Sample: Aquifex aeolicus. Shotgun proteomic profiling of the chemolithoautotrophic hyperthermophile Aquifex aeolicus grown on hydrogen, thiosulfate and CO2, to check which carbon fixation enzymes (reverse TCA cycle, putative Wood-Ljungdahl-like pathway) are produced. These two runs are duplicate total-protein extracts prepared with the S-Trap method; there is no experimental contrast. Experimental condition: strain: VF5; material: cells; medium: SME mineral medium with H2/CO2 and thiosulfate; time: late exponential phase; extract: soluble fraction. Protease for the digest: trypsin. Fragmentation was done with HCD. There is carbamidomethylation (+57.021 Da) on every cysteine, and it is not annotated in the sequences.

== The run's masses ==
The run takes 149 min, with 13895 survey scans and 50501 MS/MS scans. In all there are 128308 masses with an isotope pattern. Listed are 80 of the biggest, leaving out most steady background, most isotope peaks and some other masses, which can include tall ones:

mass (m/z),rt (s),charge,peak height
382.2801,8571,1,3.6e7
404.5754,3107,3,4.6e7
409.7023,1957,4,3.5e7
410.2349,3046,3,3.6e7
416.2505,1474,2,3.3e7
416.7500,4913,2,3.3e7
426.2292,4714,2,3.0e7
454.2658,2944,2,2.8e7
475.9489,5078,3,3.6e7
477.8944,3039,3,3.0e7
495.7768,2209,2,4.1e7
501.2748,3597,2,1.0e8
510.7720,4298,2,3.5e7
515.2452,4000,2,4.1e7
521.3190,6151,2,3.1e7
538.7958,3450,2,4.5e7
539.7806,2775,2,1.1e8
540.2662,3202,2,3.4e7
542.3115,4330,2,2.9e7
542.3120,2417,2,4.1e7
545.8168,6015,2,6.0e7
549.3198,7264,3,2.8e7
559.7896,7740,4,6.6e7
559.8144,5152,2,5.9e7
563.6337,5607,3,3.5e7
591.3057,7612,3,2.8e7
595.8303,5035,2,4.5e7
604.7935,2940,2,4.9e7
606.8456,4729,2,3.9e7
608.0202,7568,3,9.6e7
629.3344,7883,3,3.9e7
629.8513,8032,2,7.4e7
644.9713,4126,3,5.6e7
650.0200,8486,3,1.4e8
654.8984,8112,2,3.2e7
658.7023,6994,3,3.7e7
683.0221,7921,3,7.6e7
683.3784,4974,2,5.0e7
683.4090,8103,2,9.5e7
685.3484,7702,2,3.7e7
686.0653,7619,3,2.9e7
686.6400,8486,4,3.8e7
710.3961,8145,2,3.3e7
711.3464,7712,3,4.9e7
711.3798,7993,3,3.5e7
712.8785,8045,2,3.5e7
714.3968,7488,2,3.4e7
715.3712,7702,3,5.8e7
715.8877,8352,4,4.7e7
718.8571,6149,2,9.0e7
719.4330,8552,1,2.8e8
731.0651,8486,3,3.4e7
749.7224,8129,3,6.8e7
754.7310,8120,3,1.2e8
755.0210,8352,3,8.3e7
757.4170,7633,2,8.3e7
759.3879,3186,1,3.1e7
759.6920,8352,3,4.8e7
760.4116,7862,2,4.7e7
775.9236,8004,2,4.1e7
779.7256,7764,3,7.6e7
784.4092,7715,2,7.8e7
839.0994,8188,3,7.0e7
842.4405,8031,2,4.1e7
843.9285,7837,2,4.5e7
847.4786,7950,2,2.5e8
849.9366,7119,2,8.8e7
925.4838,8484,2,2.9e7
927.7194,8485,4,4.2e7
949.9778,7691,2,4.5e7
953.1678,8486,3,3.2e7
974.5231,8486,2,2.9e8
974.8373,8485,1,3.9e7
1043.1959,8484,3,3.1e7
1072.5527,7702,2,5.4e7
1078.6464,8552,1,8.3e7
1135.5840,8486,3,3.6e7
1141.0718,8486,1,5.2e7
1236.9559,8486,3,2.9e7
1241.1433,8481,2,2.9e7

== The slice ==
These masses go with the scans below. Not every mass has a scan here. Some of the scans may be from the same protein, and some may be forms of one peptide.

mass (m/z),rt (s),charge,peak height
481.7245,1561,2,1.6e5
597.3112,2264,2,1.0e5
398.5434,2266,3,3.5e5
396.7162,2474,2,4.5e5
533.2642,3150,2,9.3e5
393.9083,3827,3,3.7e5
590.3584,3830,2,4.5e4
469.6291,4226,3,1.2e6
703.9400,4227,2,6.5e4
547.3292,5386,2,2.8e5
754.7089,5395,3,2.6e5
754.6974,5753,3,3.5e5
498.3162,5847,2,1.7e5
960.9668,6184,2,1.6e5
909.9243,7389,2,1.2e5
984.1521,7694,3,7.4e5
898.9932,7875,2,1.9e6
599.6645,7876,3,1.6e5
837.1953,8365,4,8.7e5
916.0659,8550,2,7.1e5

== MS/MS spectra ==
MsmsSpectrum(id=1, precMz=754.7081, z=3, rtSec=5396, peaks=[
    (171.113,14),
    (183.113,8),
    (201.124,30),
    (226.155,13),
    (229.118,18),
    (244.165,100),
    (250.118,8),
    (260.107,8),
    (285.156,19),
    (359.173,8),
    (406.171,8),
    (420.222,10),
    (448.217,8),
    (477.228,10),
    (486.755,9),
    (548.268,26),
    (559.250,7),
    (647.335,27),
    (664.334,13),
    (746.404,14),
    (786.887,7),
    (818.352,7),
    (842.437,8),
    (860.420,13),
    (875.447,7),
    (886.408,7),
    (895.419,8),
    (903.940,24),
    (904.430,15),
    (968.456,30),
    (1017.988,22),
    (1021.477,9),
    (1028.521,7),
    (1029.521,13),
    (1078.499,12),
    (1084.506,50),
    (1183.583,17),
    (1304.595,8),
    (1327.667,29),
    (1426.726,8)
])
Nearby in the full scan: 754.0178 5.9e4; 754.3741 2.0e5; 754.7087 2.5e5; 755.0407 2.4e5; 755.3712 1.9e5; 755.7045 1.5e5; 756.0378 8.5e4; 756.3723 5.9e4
Candidates, best first:
#1 VANYQCVVPTTWNGSPKDPK at M+1 | 90%
What each peak is: y2 244.165; y12 1327.667; b3 285.156; b2 171.113; y9 isotope 1029.521; y12++ 664.334; y2-H2O 226.155; a4 420.222; int. CVV 359.173; y13 1426.726; int. NYQ 406.171; y8 842.437; b4 448.217; b7-NH3 818.352; b5-NH3 559.250; y9 1028.521

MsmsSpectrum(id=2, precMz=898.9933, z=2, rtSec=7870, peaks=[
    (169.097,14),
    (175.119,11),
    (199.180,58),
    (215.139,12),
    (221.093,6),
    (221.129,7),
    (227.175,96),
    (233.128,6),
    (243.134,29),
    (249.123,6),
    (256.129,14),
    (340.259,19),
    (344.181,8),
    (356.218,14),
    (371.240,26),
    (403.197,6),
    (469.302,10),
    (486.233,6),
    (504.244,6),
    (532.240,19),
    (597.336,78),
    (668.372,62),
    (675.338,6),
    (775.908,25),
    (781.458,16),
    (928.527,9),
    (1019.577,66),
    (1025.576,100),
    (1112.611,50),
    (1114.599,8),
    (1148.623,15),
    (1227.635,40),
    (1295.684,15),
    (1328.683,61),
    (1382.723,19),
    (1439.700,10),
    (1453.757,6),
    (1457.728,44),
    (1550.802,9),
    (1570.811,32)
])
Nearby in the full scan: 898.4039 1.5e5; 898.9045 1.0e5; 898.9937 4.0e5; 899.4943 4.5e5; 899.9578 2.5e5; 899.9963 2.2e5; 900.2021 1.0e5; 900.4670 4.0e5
Candidates, best first:
#1 ILLETDSPFLAPEPVR | 99%
What each peak is: y9 1025.576; b2 227.175; y5 597.336; y6 668.372; y12 1328.683; a2 199.180; y10 1112.611; y13 1457.728; y11 1227.635; y14 1570.811; int. LE 243.134; y3 371.240; b3 340.259; y7 781.458; int. AP 169.097; int. LLE 356.218; int. LE-CO 215.139; y1 175.119; b4 469.302; y8 928.527; int. LET 344.181
Likely interfering peptide: FTPASFEPSIDYVVVK, charge 2, m/z 899.97; its peaks: b2 249.123; b5 504.244; y9 1019.577; y10 1148.623; y11 1295.684; y12 1382.723; y13 1453.757; y14 1550.802

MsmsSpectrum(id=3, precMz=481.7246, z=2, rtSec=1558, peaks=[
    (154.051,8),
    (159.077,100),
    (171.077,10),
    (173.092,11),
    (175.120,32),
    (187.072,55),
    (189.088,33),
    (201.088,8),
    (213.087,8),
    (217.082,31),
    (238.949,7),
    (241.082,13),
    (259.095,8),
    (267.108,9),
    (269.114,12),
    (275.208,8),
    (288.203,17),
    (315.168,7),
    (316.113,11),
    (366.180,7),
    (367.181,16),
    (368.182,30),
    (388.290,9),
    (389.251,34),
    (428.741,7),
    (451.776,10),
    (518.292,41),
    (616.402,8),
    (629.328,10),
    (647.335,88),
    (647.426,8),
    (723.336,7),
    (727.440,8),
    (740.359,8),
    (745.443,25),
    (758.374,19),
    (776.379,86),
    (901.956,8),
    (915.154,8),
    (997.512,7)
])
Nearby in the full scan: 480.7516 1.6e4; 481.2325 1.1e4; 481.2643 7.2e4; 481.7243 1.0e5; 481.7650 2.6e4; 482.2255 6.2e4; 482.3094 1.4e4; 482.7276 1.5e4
Candidates, best first:
#1 DAEEETIR | 98%
What each peak is: a2 159.077; y5 647.335; y6 776.379; b2 187.072; y4 518.292; y3 389.251; y1 175.120; y6-H2O 758.374; y2 288.203; int. EE-H2O 241.082; int. AE-CO 173.092; b3 316.113; y5-H2O 629.328; int. AE 201.088; int. EE 259.095; y5-H2O++ 315.168

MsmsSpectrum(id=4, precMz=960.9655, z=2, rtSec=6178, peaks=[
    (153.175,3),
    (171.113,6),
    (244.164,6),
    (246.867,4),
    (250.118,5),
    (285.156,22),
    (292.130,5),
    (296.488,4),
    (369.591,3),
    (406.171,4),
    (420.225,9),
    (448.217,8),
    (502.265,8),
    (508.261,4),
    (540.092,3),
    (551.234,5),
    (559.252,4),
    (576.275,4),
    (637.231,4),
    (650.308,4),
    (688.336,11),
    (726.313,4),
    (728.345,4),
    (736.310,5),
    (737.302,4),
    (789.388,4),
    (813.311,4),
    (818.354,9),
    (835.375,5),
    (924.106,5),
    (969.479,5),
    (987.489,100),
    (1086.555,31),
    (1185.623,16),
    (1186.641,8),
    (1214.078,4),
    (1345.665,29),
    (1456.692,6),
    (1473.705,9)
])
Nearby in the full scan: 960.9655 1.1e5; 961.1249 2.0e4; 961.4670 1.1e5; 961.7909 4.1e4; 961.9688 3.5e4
Candidates, best first:
#1 VANYQCVVPTTWNGSPK | 99%
What each peak is: y9 987.489; y10 1086.555; y12 1345.665; b3 285.156; y11 1185.623; y6 688.336; a4 420.225; y13 1473.705; b7-NH3 818.354; b4 448.217; y5 502.265; y13-NH3 1456.692; y2 244.164; b2 171.113; y9-H2O 969.479; int. YQ 292.130; b7 835.375; b6 736.310; b5-NH3 559.252; int. NYQ 406.171; y7 789.388; b5 576.275; y13-H2O++ 728.345

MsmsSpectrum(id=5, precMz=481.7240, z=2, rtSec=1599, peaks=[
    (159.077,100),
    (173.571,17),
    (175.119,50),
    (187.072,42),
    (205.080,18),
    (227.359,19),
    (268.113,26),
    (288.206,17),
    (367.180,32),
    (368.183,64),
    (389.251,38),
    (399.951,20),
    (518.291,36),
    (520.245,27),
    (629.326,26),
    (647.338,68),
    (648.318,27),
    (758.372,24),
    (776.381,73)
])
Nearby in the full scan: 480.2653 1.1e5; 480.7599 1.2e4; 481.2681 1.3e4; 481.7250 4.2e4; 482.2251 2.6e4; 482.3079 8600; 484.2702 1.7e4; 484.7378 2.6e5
The same precursor as scan 3. The peaks in common include that scan's b2, y1, y2, y3, y4, y5 and y6.
Candidates, best first:
#1 DAEEETIR | 98%
What each peak is: a2 159.077; y6 776.381; y5 647.338; y1 175.119; b2 187.072; y3 389.251; y4 518.291; y5-H2O 629.326; y6-H2O 758.372; y2 288.206

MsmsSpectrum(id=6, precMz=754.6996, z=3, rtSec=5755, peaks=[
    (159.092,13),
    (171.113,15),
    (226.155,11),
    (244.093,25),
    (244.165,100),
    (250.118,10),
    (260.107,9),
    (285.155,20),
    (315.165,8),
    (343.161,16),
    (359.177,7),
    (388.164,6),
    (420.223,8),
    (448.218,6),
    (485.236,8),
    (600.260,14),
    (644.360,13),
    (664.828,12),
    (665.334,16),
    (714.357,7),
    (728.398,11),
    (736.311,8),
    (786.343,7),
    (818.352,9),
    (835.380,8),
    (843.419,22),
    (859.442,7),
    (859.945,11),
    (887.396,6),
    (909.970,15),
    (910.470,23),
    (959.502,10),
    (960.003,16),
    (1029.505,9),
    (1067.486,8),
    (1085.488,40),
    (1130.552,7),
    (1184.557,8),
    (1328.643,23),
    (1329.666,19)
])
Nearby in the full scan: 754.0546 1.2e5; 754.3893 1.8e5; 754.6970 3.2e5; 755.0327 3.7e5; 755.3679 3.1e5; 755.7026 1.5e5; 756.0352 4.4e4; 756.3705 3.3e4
Against scan 4, the neutral mass is about 341.16 Da heavier. Shared peaks include that scan's b2, b3, b4, b6, b7 and y2. Moved by the same mass: that scan's y5 to 843.419 (y8 here), y6 to 1029.505 (y9 here), y7 to 1130.552 (y10 here), y9 to 1328.643 (y12 here).
Candidates, best first:
#1 VANYQCVVPTTWN[Deamidated]GSPKDPK | 98%
What each peak is: y2 244.165; y12 1328.643; y8 843.419; b3 285.155; y12++ isotope 665.334; b2 171.113; immonium W 159.092; y12++ 664.828; y2-H2O 226.155; y7 728.398; y9 1029.505; int. CV 260.107; b7-NH3 818.352; b6 736.311; a4 420.223; b7 835.380; int. CVV 359.177; y13++ 714.357; y10 1130.552; int. QCV 388.164; b4 448.218

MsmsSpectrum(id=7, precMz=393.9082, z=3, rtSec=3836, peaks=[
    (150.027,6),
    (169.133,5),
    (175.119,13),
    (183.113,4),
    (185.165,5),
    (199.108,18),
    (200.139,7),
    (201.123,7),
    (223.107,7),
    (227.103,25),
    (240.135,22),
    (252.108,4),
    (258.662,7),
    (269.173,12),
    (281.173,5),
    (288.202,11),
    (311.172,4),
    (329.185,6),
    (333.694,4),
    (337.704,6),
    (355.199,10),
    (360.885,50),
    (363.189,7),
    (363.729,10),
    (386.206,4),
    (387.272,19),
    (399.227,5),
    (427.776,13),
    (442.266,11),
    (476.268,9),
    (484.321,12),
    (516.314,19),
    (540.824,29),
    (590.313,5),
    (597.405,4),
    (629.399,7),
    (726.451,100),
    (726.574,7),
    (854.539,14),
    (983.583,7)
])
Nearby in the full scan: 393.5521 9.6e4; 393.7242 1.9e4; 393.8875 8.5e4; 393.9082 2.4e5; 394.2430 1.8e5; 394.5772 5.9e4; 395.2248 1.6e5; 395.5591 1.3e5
Candidates, best first:
#1 VPEKPLEVLR | 99%
What each peak is: y6 726.451; y9+++ 360.885; y9++ 540.824; int. PE 227.103; y3 387.272; y4 516.314; int. PE-CO 199.108; y7 854.539; y7++ 427.776; y1 175.119; y2 288.202; int. PEK 355.199; y6++ 363.729; y8 983.583; y5 629.399; y4++ 258.662; a2 169.133

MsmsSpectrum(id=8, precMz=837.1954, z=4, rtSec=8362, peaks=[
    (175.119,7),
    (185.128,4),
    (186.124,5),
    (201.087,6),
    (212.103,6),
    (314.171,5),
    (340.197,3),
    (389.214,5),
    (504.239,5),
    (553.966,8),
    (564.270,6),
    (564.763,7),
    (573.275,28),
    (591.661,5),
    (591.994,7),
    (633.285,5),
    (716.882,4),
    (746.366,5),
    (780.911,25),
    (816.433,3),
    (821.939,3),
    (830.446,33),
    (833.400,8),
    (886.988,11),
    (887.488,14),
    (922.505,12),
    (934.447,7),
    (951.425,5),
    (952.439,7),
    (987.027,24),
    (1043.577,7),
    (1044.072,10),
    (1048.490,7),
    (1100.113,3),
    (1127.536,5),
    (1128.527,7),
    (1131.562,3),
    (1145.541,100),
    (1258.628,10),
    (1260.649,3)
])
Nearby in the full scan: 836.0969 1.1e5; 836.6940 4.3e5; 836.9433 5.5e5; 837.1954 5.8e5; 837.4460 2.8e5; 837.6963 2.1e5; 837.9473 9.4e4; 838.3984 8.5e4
Candidates, best first:
#1 GKPNKPTNIFYTAQVLAELLPNTSLEDVDR at M+2 | 99%
What each peak is: y10 1145.541; b15++ 830.446; y10++ 573.275; b14++ 780.911; b18++ 987.027; b16++ isotope 887.488; b17++ 922.505; b16++ 886.988; y11 1258.628; b19++ isotope 1044.072; y7 833.400; b15+++ 553.966; y1 175.119; y8 934.447; b16+++ isotope 591.994; y9 1048.490; y10-NH3++ 564.763; b19++ 1043.577; int. PN 212.103; y10-H2O++ 564.270; int. AE 201.087; y10-H2O 1127.536; b16+++ 591.661; y5 633.285; b2 186.124; y3 389.214; int. LAE 314.171; y4 504.239; y6 746.366; b13++ 716.882; int. LA 185.128; int. KPN 340.197; b15-NH3++ 821.939; b20++ 1100.113

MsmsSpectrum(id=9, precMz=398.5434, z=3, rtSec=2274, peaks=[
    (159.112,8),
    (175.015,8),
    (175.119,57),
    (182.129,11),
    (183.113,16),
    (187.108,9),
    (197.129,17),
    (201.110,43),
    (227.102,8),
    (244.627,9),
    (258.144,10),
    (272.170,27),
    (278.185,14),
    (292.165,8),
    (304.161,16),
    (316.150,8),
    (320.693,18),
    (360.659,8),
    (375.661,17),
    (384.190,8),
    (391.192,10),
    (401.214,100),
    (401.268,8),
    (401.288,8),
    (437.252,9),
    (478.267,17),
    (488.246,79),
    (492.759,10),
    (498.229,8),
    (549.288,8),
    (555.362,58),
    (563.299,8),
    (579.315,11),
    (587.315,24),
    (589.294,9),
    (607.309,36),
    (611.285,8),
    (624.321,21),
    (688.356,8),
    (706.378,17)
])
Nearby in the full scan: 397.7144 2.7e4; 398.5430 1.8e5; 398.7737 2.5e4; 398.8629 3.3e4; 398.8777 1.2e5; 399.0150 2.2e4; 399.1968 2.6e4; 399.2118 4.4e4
Candidates, best first:
#1 KYSVEVSPER | 99%
What each peak is: y3 401.214; y4 488.246; y1 175.119; y3++ 201.110; b5 607.309; y5 587.315; b6 706.378; b4 478.267; y2 304.161; a5 579.315; b5-H2O 589.294; y4++ 244.627; int. SV 187.108; b2 292.165; int. PE 227.102; int. SVE 316.150; y3-NH3 384.190; int. SV-CO 159.112

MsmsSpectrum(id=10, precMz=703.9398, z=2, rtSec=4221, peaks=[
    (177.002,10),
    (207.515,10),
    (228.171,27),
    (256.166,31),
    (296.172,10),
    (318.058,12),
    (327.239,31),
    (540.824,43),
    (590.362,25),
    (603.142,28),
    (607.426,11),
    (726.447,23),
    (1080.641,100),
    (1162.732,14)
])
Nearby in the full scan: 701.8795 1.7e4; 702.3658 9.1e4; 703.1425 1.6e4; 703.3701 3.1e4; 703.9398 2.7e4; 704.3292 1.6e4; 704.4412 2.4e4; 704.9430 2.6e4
Candidates, best first:
#1 VKVPEKPLEVLR | 90%
What each peak is: y9 1080.641; y9++ 540.824; b3 327.239; b2 228.171; y10++ 590.362; y6 726.447

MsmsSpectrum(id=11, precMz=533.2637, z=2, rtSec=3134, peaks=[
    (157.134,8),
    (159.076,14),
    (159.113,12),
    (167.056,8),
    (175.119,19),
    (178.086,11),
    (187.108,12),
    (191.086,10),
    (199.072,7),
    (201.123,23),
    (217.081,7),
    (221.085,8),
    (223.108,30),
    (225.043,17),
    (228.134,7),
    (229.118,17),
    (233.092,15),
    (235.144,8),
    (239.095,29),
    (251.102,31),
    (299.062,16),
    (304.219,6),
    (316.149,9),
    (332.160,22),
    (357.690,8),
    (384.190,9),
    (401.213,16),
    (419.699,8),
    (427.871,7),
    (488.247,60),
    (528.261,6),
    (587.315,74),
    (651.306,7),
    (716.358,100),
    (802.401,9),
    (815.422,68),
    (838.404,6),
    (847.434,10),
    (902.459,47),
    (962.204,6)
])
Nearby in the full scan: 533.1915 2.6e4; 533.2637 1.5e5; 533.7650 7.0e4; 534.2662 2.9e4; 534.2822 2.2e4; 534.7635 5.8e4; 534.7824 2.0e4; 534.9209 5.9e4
Relative to scan 9, the neutral mass is about 128.10 Da lighter. Recurring here: scan 9's y1, y3, y4 and y5.
Candidates, best first:
#1 YSVEVSPER | 99%
What each peak is: y6 716.358; y5 587.315; y7 815.422; y4 488.247; y8 902.459; b2 251.102; a2 223.108; int. VE-CO 201.123; b3-H2O 332.160; y1 175.119; int. VE 229.118; y3 401.213; b2-H2O 233.092; int. SV-CO 159.113; int. SV 187.108; int. SVE 316.149; y3-NH3 384.190

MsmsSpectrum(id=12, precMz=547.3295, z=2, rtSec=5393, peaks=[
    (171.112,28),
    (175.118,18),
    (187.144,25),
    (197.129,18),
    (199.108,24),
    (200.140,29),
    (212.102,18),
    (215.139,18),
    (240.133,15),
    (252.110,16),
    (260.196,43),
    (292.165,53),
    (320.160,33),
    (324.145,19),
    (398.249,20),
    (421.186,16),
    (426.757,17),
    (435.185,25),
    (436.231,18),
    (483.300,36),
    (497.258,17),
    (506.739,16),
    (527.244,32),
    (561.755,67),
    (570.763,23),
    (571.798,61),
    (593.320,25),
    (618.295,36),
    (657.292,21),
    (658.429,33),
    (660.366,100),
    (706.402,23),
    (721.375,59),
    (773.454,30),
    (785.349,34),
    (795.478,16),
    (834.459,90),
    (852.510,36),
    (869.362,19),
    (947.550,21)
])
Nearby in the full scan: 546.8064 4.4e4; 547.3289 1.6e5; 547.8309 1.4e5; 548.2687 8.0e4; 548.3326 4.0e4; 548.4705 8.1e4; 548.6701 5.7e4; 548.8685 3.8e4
Candidates, best first:
#1 GALGHWVIIK | 99%
What each peak is: b8 834.459; b7 721.375; y2 260.196; y7 852.510; y8++ 483.300; y5 658.429; b9 947.550; y6++ 398.249; b5 436.231; y7++ 426.757; y6 795.478

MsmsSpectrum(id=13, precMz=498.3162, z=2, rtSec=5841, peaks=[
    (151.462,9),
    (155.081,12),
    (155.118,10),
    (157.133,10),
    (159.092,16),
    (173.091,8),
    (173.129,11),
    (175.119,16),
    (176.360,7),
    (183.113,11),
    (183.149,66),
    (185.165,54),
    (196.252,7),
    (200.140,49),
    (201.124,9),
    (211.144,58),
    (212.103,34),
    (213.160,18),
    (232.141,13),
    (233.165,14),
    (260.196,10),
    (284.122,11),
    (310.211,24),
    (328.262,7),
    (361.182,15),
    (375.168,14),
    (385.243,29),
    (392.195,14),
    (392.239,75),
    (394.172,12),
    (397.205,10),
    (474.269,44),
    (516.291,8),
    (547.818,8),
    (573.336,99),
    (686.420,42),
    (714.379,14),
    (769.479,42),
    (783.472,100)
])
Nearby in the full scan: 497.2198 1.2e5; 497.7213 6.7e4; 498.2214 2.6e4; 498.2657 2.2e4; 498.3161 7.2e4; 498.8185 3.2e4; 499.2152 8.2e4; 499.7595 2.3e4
Candidates, best first:
#1 VLPLVLEGR | 99%
What each peak is: y7 783.472; y5 573.336; y7++ 392.239; int. LP-CO 183.149; int. LP 211.144; a2 185.165; y4 474.269; y6 686.420; b3 310.211; b2 213.160; y1 175.119; y3 361.182; y2 232.141

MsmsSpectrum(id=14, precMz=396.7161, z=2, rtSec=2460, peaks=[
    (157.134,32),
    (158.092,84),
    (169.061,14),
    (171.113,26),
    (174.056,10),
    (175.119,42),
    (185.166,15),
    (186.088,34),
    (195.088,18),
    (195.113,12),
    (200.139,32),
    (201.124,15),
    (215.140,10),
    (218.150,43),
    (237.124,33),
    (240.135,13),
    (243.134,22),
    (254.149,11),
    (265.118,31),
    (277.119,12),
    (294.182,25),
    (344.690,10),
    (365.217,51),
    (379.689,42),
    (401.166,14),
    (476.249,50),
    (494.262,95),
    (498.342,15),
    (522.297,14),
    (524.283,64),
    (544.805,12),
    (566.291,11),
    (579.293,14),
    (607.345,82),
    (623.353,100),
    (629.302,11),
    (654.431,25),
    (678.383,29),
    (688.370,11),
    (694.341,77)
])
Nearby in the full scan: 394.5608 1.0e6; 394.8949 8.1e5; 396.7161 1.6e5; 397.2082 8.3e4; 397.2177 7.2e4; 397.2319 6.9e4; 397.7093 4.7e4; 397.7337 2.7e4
Candidates, best first:
#1 NAIEFAK | 99%
What each peak is: y4 494.262; a2 158.092; y5 607.345; y3 365.217; y4-H2O 476.249; y2 218.150; b2 186.088; y2-H2O 200.139; y6 678.383; int. IE 243.134; y2-NH3 201.124; b2-NH3 169.061; int. EF 277.119; int. IE-CO 215.140

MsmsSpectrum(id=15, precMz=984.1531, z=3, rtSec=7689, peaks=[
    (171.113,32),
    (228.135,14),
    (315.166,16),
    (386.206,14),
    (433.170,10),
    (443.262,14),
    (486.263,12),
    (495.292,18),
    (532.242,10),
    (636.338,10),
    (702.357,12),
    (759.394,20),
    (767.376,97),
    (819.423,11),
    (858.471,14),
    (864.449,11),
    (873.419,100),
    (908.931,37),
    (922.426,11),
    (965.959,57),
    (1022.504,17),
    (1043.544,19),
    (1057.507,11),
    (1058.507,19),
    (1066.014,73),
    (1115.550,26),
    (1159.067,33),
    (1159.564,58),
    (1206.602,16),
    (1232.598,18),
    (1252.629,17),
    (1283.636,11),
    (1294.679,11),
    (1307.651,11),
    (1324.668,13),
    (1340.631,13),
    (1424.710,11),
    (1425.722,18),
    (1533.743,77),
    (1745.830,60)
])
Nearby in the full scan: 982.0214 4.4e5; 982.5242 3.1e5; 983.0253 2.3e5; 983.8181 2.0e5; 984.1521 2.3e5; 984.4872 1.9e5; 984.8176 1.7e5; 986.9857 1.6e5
Candidates, best first:
#1 GIVDTFSVSLNAPDPETYNAVCRPAQK at M+1 | 99%
What each peak is: y15++ 873.419; y13++ 767.376; y13 1533.743; y19++ 1066.014; y15 1745.830; y21++ isotope 1159.564; y17++ 965.959; y16++ 908.931; y21++ 1159.067; b2 171.113; y20++ 1115.550; y6 759.394; y9 1043.544; y22++ 1232.598; y18++ 1022.504; y10 1206.602; int. SLN 315.166; y4 443.262; int. SLNA 386.206; y7 858.471; int. LN 228.135; y24++ 1340.631; b5 486.263; b8 819.423; y11 1307.651; y19-NH3++ 1057.507

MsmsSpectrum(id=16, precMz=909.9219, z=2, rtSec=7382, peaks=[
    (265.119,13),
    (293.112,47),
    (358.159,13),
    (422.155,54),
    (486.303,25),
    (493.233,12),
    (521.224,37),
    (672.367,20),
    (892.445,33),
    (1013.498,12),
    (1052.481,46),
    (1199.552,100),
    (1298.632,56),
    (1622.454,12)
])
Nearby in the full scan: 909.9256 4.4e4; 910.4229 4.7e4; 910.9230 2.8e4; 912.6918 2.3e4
Candidates, best first:
#1 YEEVVFCGYGEPTLR | 99%
What each peak is: y10 1199.552; b3 422.155; b2 293.112; y9 1052.481; b4 521.224; y8 892.445; y4 486.303; y6 672.367; a2 265.119; int. EEV 358.159; a4 493.233

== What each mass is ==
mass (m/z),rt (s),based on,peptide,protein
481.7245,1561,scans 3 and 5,DAEEETIR,Radical SAM core domain-containing protein (O67843)
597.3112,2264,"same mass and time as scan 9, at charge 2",KYSVEVSPER,aspC3
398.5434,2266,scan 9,KYSVEVSPER,aspC3
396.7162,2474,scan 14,NAIEFAK,Radical SAM core domain-containing protein (O67843)
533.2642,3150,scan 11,YSVEVSPER,aspC3
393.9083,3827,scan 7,VPEKPLEVLR,mbhL1
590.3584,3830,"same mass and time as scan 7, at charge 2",VPEKPLEVLR,mbhL1
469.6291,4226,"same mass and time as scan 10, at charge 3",VKVPEKPLEVLR,mbhL1
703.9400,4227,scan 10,VKVPEKPLEVLR,mbhL1
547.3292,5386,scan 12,GALGHWVIIK,mbhL1
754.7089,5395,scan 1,VANYQCVVPTTWNGSPKDPK at M+1,mbhL1
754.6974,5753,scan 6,VANYQCVVPTTWN[Deamidated]GSPKDPK,mbhL1
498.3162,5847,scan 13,VLPLVLEGR,nadK
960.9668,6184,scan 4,VANYQCVVPTTWNGSPK,mbhL1
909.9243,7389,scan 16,YEEVVFCGYGEPTLR,Radical SAM core domain-containing protein (O67843)
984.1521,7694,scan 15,GIVDTFSVSLNAPDPETYNAVCRPAQK at M+1,Radical SAM core domain-containing protein (O67843)
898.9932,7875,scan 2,ILLETDSPFLAPEPVR,Radical SAM core domain-containing protein (O67843)
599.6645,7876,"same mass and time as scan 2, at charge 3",ILLETDSPFLAPEPVR,Radical SAM core domain-containing protein (O67843)
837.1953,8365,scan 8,GKPNKPTNIFYTAQVLAELLPNTSLEDVDR at M+2,Radical SAM core domain-containing protein (O67843)
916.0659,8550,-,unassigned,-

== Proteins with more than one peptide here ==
- Scans 1, 4, 6, 7, 10 and 12: 5 peptides of Hydrogenase large subunit (mbhL1, O66895). These scans cover residues 541-550, 554-573 and 588-599 of its 633 residues.
- Scans 2, 3, 5, 8, 14, 15 and 16: 6 peptides of Radical SAM core domain-containing protein (aq_2060, O67843). These scans cover residues 40-46, 127-134, 194-239, 319-333 and 373-399 of its 454 residues.
- Scans 9 and 11: 2 peptides of Aminotransferase (AspC family) (aspC3, O66737). These scans cover residues 76-85 of its 373 residues.